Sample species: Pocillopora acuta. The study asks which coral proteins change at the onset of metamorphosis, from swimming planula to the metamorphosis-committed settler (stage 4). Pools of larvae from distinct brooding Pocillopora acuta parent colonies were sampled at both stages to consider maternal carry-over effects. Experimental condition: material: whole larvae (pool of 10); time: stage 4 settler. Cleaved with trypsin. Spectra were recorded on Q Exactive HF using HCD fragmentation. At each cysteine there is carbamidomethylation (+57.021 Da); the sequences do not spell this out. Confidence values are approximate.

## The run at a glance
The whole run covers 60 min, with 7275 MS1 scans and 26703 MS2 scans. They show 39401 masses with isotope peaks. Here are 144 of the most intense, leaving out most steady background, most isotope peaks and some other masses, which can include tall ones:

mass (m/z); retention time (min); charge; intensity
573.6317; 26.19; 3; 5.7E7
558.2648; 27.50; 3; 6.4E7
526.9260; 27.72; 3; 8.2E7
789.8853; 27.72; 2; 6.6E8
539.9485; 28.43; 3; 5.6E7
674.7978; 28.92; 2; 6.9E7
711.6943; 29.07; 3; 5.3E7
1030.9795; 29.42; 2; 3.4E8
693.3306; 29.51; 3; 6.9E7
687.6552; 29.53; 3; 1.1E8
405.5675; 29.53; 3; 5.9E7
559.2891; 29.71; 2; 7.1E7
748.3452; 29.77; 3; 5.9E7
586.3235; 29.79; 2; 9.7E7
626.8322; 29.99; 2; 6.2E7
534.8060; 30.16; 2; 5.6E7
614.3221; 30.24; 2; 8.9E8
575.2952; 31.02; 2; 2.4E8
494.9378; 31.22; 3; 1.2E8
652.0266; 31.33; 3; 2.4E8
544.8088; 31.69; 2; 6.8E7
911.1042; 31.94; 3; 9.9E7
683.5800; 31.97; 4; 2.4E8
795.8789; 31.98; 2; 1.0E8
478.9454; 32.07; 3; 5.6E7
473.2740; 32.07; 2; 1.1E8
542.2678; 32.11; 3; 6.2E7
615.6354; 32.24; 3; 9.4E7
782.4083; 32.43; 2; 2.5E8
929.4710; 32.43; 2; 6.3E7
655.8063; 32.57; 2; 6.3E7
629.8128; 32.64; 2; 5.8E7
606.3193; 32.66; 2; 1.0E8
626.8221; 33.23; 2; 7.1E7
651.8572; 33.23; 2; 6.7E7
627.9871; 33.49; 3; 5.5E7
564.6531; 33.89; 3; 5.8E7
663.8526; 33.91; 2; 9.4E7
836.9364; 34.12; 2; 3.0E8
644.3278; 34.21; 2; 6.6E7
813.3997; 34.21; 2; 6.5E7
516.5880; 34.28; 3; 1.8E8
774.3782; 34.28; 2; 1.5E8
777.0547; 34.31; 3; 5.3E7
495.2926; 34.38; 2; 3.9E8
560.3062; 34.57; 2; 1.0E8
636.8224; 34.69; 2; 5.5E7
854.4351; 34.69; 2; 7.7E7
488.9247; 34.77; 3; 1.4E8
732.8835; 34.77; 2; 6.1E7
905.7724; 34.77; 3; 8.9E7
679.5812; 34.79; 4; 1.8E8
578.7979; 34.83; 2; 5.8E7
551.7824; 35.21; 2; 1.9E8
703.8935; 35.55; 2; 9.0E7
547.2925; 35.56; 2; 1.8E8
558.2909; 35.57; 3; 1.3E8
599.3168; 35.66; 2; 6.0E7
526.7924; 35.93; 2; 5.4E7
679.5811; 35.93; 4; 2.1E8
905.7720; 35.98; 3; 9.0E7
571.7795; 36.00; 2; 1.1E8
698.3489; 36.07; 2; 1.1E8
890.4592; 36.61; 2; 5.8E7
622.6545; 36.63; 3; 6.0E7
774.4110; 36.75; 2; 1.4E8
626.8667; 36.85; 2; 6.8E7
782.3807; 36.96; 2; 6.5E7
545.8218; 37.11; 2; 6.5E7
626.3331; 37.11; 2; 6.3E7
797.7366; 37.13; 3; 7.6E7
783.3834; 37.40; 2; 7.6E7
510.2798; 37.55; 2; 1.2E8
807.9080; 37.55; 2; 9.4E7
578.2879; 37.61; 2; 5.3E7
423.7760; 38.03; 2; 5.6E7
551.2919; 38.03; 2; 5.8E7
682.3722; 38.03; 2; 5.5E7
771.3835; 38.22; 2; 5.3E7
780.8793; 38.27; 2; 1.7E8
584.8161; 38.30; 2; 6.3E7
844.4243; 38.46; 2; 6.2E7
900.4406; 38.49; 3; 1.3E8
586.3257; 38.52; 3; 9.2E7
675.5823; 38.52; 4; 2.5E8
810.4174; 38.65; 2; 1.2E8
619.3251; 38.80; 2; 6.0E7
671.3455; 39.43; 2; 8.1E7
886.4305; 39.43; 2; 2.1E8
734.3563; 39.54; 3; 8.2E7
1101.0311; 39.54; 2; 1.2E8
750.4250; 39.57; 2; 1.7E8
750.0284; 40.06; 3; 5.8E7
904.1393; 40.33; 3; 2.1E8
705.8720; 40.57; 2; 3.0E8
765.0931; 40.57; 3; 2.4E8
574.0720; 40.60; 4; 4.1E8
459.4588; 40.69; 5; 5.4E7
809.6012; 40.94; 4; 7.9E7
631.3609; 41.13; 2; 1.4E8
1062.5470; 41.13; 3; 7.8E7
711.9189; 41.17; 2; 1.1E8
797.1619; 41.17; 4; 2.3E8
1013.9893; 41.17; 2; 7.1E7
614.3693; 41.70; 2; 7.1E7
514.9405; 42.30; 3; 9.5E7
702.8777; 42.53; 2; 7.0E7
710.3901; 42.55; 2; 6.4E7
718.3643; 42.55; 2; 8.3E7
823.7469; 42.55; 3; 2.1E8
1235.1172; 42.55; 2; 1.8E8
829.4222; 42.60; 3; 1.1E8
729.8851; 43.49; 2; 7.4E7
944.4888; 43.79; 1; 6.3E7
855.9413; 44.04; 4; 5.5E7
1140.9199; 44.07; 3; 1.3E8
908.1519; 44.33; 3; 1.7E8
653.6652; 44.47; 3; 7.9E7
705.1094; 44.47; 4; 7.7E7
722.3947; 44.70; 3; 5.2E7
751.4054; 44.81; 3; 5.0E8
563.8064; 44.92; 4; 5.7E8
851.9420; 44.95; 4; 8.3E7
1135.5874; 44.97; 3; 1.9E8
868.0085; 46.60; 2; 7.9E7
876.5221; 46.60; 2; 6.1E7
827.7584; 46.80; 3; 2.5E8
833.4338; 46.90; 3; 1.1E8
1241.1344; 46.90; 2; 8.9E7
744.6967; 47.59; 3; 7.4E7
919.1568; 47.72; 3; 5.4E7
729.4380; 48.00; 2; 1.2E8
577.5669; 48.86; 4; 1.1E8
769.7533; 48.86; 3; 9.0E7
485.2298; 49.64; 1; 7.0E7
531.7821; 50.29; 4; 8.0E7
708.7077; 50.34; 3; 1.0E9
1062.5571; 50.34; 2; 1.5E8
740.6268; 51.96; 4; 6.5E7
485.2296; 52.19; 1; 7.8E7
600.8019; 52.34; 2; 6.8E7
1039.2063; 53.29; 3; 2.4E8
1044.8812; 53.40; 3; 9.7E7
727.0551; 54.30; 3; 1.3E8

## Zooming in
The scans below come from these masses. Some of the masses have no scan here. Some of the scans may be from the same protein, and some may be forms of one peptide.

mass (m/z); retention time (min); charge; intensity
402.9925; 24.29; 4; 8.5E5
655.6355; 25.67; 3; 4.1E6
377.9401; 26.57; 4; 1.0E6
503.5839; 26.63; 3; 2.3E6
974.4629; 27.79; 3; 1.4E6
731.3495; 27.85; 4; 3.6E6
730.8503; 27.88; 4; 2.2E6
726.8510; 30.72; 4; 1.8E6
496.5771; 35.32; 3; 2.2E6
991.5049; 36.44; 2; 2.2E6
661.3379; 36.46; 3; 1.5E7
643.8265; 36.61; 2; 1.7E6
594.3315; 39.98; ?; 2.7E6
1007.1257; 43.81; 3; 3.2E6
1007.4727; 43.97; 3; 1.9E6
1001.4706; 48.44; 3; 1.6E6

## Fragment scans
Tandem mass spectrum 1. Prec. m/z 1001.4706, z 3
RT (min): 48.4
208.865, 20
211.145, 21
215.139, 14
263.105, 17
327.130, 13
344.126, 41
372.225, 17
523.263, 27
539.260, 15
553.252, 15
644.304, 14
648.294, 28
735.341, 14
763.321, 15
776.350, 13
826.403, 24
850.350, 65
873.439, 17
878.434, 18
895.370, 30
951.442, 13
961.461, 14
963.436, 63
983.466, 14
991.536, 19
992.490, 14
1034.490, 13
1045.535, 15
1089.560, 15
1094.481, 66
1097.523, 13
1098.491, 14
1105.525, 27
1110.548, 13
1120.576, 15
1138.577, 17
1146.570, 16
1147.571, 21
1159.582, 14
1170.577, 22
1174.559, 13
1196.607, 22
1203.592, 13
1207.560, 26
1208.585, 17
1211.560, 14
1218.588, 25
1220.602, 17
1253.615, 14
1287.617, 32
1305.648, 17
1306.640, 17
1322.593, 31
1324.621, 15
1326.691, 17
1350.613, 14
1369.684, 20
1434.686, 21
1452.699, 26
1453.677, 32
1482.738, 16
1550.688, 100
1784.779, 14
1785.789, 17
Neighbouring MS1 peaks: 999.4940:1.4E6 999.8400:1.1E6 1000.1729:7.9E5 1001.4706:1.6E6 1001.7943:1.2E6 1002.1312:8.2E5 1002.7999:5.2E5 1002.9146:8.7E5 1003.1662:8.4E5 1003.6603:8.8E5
Putative IDs:
- ASVHQPDCPLLSFPMDIMISDNEETR - 0.90
Protein: Alpha-glucosidase (PMEA_00015584, A0AAU9X268, Pocillopora meandrina)
Interpreted peaks: int. PL (211.145); int. PMD (344.126); b5 (523.263); b10++ (553.252); b12-H2O++ (644.304); y5 (648.294); b7 (735.341); y6 (763.321); y7 (850.350); b8 (895.370); y8 (963.436); y9 (1094.481); b10 (1105.525); y10 (1207.560); b11 (1218.588); b12-H2O (1287.617); b12 (1305.648); b12 iso1 (1306.640); y11 (1322.593); b13-H2O (1434.686); b13 (1452.699); y13 (1550.688); y15 (1784.779); y15 iso1 (1785.789)

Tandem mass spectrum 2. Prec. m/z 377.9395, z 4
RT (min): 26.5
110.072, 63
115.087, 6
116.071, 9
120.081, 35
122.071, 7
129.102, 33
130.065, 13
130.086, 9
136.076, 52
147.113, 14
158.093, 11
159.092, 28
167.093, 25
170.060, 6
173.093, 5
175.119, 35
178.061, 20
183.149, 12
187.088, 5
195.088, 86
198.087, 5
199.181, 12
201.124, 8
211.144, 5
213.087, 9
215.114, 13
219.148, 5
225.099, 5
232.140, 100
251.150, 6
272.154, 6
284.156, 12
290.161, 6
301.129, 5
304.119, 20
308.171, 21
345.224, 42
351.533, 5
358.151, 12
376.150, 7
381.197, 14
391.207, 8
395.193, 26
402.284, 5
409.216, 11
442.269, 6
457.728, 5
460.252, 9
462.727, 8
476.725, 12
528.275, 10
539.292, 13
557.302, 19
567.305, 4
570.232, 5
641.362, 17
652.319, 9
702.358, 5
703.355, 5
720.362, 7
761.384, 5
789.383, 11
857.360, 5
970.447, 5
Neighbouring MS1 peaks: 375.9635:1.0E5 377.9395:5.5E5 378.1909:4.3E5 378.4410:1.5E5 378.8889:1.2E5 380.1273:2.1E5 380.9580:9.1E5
Putative IDs:
- GHLTWGHYPDLGR - 0.99
Protein: Alpha-glucosidase (PMEA_00015584, A0AAU9X268, Pocillopora meandrina)
Interpreted peaks: imm(H) (110.072); imm(Y) (136.076); y1-NH3 (158.093); imm(W) (159.092); a2 (167.093); y1 (175.119); b2 (195.088); int. PD (213.087); y2-NH3 (215.114); y2 (232.140); int. HL (251.150); b3-H2O (290.161); int. HY (301.129); b3 (308.171); y3 (345.224); int. GHY (358.151); int. YPD (376.150); b4-H2O (391.207); b7++ (395.193); b4 (409.216); y8++ (457.728); y4 (460.252); b8++ (476.725); y5-H2O (539.292); y5 (557.302); b6 (652.319); y6-H2O (702.358); y6 (720.362); a7 (761.384); b7 (789.383)

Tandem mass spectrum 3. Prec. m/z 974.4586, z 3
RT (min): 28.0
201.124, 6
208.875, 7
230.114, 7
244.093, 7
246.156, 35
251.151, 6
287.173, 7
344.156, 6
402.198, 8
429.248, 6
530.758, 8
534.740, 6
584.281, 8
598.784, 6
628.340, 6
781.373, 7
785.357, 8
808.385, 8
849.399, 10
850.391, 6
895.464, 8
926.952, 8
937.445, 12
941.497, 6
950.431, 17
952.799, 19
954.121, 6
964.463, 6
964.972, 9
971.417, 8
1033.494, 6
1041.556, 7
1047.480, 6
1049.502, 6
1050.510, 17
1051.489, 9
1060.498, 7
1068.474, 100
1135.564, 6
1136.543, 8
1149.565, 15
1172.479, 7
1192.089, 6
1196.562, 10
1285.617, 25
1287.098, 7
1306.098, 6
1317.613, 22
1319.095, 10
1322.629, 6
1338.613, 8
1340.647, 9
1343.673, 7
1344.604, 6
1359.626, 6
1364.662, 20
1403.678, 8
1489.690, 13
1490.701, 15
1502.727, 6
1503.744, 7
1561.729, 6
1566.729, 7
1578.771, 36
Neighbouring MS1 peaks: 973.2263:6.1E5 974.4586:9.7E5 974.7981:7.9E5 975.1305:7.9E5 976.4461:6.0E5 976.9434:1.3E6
Putative IDs:
- TGKPICRPLFM(ox)DEYKPGEFYNDAR at M+1 - 0.85
Protein: a variant or close relative of Alpha-glucosidase (PMEA_00015584, A0AAU9X268, Pocillopora meandrina)
Interpreted peaks: y2 (246.156); b3 (287.173); y3-NH3 (344.156); y9++ (534.740); y10++ (598.784); b13++ (781.373); y6 (785.357); b15++ (926.952); precursor-CH4SO+++ (952.799); y8 (971.417); y9 (1068.474); y10 (1196.562); y21++ (1317.613); y11 (1359.626); b13 (1561.729)

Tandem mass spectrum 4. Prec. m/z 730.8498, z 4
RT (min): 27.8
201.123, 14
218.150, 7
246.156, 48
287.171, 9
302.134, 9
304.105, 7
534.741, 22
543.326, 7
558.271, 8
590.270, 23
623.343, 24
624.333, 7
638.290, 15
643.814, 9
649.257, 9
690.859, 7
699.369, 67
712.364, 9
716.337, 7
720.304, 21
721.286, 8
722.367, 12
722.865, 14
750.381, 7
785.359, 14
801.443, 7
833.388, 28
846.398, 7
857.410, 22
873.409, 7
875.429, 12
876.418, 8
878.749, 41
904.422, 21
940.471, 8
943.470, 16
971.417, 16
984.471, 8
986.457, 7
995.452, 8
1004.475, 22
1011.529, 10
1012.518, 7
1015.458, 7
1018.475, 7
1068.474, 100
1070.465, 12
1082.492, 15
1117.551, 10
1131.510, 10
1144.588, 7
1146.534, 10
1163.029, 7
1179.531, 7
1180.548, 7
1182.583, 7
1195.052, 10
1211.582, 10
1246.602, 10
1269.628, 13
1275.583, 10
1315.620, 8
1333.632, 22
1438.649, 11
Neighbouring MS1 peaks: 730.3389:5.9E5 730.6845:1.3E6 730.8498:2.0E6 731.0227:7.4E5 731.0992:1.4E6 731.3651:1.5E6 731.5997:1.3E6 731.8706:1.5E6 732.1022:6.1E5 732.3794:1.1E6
Putative IDs:
- TGKPICRPLFM(ox)DEYKPGEFYNDAR - 0.90
Protein: a variant or close relative of Alpha-glucosidase (PMEA_00015584, A0AAU9X268, Pocillopora meandrina)
Interpreted peaks: y2 (246.156); b3 (287.171); y9++ (534.741); y10-NH3++ (590.270); int. PICRP (624.333); y5 (638.290); y6 (785.359); y20+++ (846.398); y21+++ (878.749); y8 (971.417); y9 (1068.474)

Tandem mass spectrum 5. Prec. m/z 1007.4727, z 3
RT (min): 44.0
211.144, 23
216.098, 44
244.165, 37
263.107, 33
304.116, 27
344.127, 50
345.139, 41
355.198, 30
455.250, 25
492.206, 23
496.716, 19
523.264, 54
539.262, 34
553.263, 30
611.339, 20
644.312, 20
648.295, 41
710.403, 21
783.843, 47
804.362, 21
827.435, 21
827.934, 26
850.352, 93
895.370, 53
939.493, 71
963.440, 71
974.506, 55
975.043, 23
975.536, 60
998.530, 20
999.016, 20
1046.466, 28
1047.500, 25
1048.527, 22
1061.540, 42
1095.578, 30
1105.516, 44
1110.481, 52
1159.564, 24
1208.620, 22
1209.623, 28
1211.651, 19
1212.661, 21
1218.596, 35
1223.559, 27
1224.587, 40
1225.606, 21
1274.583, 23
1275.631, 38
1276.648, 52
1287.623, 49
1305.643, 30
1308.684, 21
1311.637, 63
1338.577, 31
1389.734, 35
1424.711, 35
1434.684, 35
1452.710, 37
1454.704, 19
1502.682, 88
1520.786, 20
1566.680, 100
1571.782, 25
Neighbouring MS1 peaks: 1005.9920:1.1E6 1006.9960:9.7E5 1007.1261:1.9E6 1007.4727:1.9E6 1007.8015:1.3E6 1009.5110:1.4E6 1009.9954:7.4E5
Putative IDs:
- ASVHQPDCPLLSFPM(ox)DIM(ox)ISDTEKTR - 0.90
Protein: a variant or close relative of Alpha-glucosidase (PMEA_00015584, A0AAU9X268, Pocillopora meandrina)
Interpreted peaks: b9++ (496.716); b5 (523.264); b10++ (553.263); b12-H2O++ (644.312); b8 (895.370); b10 (1105.516); y10 (1209.623); b11 (1218.596); b12-H2O (1287.623); b12 (1305.643); a13 (1424.711); b13-H2O (1434.684); b13 (1452.710)

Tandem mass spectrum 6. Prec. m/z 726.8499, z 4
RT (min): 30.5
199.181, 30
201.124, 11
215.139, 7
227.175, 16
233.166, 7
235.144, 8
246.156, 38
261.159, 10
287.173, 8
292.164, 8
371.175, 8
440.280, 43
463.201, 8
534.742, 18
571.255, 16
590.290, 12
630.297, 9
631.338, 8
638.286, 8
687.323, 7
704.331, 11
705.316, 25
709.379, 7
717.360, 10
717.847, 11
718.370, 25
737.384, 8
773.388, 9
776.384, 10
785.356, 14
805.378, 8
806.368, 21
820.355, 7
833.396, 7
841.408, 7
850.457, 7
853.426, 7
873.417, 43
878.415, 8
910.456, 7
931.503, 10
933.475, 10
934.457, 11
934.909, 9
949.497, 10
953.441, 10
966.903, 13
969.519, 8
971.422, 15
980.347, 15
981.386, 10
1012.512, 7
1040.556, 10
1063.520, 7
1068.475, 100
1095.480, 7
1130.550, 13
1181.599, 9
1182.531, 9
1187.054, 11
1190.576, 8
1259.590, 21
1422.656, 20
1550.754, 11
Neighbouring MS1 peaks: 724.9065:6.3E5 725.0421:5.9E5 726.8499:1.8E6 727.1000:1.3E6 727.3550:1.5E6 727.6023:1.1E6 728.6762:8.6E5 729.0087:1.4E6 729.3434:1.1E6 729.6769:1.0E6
Relative to scan 4, this peptide measures about 16.00 Da lighter. Recurring here: that scan's b3, y2, y5, y6, y8, y9 and y9++. Shifted by that mass, divided by the ion's charge: scan 4's y21+++ to 873.417.
Putative IDs:
- TGKPICRPLFMDEYKPGEFYNDAR - 0.90
Protein: a variant or close relative of Alpha-glucosidase (PMEA_00015584, A0AAU9X268, Pocillopora meandrina)
Interpreted peaks: y2 (246.156); b3 (287.173); int. PIC (371.175); y9++ (534.742); y5 (638.286); b13++ (773.388); y6 (785.356); y21+++ (873.417); b15-NH3++ (910.456); y8 (971.422); y9 (1068.475)

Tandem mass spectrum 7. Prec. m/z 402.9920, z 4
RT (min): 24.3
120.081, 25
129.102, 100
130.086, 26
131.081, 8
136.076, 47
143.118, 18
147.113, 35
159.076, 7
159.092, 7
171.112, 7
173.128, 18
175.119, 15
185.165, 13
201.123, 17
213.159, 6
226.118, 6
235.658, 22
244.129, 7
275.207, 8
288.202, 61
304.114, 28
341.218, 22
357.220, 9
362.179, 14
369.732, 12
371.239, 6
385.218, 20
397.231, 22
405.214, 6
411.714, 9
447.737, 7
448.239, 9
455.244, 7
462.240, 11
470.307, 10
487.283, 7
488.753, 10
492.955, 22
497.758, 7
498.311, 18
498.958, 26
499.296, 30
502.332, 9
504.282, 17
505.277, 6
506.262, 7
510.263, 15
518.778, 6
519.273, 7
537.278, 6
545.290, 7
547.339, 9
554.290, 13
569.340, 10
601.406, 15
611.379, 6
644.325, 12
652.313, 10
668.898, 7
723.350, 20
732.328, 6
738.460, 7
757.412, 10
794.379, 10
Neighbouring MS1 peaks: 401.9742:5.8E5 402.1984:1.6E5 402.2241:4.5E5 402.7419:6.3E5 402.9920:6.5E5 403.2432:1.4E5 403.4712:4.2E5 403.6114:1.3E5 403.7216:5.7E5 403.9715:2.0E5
Putative IDs:
- IGTDKIEIHVNLKK at M+1 - 0.99
Protein: Alpha-glucosidase (PMEA_00015584, A0AAU9X268, Pocillopora meandrina)
Interpreted peaks: y1-H2O (129.102); y1-NH3 (130.086); a2 (143.118); y1 (147.113); b2 (171.112); y2 (275.207); y6++ (369.732); y13+++ (498.958); y13+++ iso1 (499.296); y4 (502.332); b9++ (504.282); y9++ (547.339); y5 (601.406); y10++ (611.379); y11++ (668.898); y6 (738.460); b7 (757.412)

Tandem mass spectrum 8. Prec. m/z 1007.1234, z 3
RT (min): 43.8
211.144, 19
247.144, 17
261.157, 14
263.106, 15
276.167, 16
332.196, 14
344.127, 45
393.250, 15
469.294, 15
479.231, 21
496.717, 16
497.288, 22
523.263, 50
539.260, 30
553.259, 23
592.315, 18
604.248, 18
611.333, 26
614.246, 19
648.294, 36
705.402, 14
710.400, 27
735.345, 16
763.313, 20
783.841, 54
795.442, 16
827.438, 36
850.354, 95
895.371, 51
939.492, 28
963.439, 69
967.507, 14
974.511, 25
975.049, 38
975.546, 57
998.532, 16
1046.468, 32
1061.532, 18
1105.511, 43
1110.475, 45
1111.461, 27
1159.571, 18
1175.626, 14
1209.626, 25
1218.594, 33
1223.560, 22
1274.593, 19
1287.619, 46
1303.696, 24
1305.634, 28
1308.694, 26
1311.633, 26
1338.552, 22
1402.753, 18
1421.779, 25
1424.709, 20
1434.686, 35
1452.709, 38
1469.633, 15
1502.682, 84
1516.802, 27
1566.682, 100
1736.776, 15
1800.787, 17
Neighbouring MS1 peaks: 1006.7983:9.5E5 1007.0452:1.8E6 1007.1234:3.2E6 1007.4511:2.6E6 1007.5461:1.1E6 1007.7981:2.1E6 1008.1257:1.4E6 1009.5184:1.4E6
Putative IDs:
- ASVHQPDCPLLSFPMDIM(ox)ISDNEETR at M+1 - 0.99
Protein: Alpha-glucosidase (PMEA_00015584, A0AAU9X268, Pocillopora meandrina)
Interpreted peaks: int. PL (211.144); y2 (276.167); int. PMD (344.127); b9++ (496.717); b5 (523.263); b10++ (553.259); int. PMDIM(ox) (604.248); y5 (648.294); b7 (735.345); y13++ (783.841); y7 (850.354); b8 (895.371); y8 (963.439); b10 (1105.511); y9 (1110.475); b11 (1218.594); y10 (1223.560); y11-CH4SO (1274.593); b12-H2O (1287.619); b12 (1305.634); b13-H2O (1434.686); y12 (1469.633); y13-CH4SO (1502.682); y13 (1566.682); y15-CH4SO (1736.776); y15 (1800.787)

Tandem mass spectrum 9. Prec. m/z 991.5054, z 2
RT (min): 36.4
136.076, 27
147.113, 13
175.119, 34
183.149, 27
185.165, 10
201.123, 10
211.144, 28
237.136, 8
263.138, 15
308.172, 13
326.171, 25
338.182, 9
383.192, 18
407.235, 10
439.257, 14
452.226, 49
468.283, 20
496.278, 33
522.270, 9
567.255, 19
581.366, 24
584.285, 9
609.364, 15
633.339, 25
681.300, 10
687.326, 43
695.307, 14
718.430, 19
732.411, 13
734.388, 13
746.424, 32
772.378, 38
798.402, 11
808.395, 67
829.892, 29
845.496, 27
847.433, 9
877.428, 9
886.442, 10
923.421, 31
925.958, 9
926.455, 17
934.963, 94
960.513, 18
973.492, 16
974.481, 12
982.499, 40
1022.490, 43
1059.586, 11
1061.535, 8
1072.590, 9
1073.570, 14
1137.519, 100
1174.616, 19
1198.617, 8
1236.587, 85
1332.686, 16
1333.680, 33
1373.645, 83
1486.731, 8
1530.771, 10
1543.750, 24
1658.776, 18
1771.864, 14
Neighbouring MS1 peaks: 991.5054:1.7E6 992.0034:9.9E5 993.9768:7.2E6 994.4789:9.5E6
Putative IDs:
- IPIDGLHVDVDLQDNYR - 0.99
Protein: Alpha-glucosidase (PMEA_00015584, A0AAU9X268, Pocillopora meandrina)
Interpreted peaks: imm(Y) (136.076); y1 (175.119); a2 (183.149); b2 (211.144); int. HV (237.136); int. GLH (308.172); int. PID (326.171); y2 (338.182); int. PIDG (383.192); b4 (439.257); y3 (452.226); a5 (468.283); b5 (496.278); y4 (567.255); a6 (581.366); b6 (609.364); int. PIDGLH (633.339); y11++ (687.326); y5 (695.307); a7 (718.430); b7 (746.424); y13++ (772.378); y6 (808.395); y14++ (829.892); b8 (845.496); y15-H2O++ (877.428); y15++ (886.442); y7 (923.421); y16-H2O++ (925.958); y16-NH3++ (926.455); y16++ (934.963); b9 (960.513); precursor-H2O++ (982.499); y8 (1022.490); b10 (1059.586); y9 (1137.519); b11 (1174.616); y10 (1236.587); y11 (1373.645); y12 (1486.731); b14 (1530.771); y13 (1543.750); y14 (1658.776); y15 (1771.864)

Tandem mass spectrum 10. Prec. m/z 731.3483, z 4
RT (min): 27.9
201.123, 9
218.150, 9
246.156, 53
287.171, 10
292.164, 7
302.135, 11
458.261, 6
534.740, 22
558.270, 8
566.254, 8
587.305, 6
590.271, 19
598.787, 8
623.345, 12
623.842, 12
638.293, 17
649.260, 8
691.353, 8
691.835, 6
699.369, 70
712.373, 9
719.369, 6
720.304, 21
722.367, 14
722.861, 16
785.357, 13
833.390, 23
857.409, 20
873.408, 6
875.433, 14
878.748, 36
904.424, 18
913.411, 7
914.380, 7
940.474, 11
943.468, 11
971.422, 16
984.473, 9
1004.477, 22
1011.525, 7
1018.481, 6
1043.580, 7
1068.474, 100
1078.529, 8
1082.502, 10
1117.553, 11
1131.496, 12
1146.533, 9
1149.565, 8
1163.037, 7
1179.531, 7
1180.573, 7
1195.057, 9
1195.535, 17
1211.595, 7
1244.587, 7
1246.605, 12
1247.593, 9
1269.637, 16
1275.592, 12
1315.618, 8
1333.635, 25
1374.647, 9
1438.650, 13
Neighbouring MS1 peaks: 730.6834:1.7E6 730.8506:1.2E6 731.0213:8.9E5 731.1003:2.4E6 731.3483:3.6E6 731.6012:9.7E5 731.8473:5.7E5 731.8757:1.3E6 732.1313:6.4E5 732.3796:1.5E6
Putative IDs:
- TGKPICRPLFM(ox)DEYKPGEFYNDAR at M+2 - 0.85
Protein: a variant or close relative of Alpha-glucosidase (PMEA_00015584, A0AAU9X268, Pocillopora meandrina)
Interpreted peaks: y2 (246.156); b3 (287.171); y9++ (534.740); y10-NH3++ (590.271); y10++ (598.787); y5 (638.293); y6 (785.357); y21+++ (878.748); y8 (971.422); y9 (1068.474)

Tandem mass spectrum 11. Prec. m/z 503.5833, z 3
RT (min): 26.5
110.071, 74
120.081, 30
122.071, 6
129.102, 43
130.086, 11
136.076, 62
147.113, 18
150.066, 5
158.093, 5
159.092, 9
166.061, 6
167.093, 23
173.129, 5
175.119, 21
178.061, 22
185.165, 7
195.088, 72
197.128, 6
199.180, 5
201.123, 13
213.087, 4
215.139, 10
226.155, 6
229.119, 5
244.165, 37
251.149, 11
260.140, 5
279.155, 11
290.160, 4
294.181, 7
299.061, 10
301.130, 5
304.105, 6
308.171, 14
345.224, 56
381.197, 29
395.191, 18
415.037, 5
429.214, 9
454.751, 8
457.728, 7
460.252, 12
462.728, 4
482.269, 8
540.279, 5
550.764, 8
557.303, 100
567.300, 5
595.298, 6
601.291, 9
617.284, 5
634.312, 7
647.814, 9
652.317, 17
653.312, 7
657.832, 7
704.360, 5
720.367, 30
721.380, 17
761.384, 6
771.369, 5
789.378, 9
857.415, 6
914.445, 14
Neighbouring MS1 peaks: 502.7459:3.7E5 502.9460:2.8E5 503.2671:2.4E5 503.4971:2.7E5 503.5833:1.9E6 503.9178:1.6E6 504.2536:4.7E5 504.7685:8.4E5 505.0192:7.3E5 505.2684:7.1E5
The same neutral mass as scan 2, in a different charge state and at about the same time. Recurring here: scan 2's b7, b7++, y1, y3, y4, y5, y6 and y8++.
Putative IDs:
- GHLTWGHYPDLGR - 0.99
Protein: Alpha-glucosidase (PMEA_00015584, A0AAU9X268, Pocillopora meandrina)
Interpreted peaks: imm(H) (110.071); imm(Y) (136.076); y1-NH3 (158.093); imm(W) (159.092); a2 (167.093); y1 (175.119); b2 (195.088); int. LT-H2O (197.128); int. DL-CO (201.123); int. PD (213.087); int. LT (215.139); int. DL (229.119); int. HL (251.149); y5++ (279.155); b3-H2O (290.160); int. HY (301.130); b3 (308.171); y3 (345.224); b7++ (395.191); y7++ (429.214); y8++ (457.728); y4 (460.252); y5-NH3 (540.279); y9++ (550.764); y5 (557.303); a5 (567.300); b5 (595.298); y10++ (601.291); b6-H2O (634.312); b6 (652.317); y11++ (657.832); y6 (720.367); a7 (761.384); b7-H2O (771.369); b7 (789.378); y7 (857.415); y8 (914.445)

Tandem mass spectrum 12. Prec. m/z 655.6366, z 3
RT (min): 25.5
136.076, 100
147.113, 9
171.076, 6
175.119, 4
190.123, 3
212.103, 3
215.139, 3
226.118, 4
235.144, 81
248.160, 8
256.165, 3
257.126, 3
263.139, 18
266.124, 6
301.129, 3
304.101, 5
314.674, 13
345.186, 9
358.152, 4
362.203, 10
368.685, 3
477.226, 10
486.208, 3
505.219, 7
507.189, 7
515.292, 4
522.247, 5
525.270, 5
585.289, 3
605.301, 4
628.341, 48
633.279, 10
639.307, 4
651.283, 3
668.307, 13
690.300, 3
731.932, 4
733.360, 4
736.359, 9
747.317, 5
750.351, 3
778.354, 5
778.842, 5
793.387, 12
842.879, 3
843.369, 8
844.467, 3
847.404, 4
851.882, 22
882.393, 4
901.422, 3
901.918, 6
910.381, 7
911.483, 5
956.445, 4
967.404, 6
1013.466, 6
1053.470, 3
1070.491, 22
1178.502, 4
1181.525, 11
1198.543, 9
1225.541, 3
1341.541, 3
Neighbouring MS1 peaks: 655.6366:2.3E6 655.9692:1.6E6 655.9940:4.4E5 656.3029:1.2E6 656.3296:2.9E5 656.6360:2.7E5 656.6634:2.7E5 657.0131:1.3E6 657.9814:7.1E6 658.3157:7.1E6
Putative IDs:
- YVFGYHQGGYGPNYNTK - 0.99
Protein: Alpha-glucosidase (PMEA_00015584, A0AAU9X268, Pocillopora meandrina)
Interpreted peaks: imm(Y) (136.076); y1 (147.113); int. PN (212.103); a2 (235.144); y2 (248.160); b2 (263.139); int. HQ (266.124); int. YH (301.129); int. GYH (358.152); y3 (362.203); y6++ (368.685); int. GYHQ (486.208); int. FGYH (505.219); y4 (525.270); y5 (639.307); y12++ (668.307); y6 (736.359); y14++ (778.354); y7 (793.387); y15-H2O++ (842.879); y15-NH3++ (843.369); y15++ (851.882); y16++ (901.422); y16++ iso1 (901.918); y8 (956.445); y9 (1013.466); y10-NH3 (1053.470); y10 (1070.491); y11-NH3 (1181.525); y11 (1198.543)

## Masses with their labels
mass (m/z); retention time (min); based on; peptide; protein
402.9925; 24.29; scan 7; IGTDKIEIHVNLKK at M+1; Alpha-glucosidase (A0AAU9X268)
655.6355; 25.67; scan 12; YVFGYHQGGYGPNYNTK; Alpha-glucosidase (A0AAU9X268)
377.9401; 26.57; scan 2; GHLTWGHYPDLGR; Alpha-glucosidase (A0AAU9X268)
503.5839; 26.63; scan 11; GHLTWGHYPDLGR; Alpha-glucosidase (A0AAU9X268)
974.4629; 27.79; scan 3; TGKPICRPLFM(ox)DEYKPGEFYNDAR at M+1; a variant or close relative of Alpha-glucosidase (A0AAU9X268)
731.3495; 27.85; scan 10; TGKPICRPLFM(ox)DEYKPGEFYNDAR at M+2; a variant or close relative of Alpha-glucosidase (A0AAU9X268)
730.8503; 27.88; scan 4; TGKPICRPLFM(ox)DEYKPGEFYNDAR; a variant or close relative of Alpha-glucosidase (A0AAU9X268)
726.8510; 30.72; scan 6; TGKPICRPLFMDEYKPGEFYNDAR; a variant or close relative of Alpha-glucosidase (A0AAU9X268)
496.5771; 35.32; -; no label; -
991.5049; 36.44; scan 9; IPIDGLHVDVDLQDNYR; Alpha-glucosidase (A0AAU9X268)
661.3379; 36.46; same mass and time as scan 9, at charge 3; IPIDGLHVDVDLQDNYR; Alpha-glucosidase (A0AAU9X268)
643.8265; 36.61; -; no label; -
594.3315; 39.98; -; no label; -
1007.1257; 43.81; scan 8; ASVHQPDCPLLSFPMDIM(ox)ISDNEETR at M+1; Alpha-glucosidase (A0AAU9X268)
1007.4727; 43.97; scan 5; ASVHQPDCPLLSFPM(ox)DIM(ox)ISDTEKTR; a variant or close relative of Alpha-glucosidase (A0AAU9X268)
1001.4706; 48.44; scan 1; ASVHQPDCPLLSFPMDIMISDNEETR; Alpha-glucosidase (A0AAU9X268)

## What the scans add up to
- Scans 1, 2, 3, 4, 5, 6, 7, 8, 9, 10, 11 and 12: 7 peptides of Alpha-glucosidase (PMEA_00015584, A0AAU9X268, Pocillopora meandrina) or of its close relatives.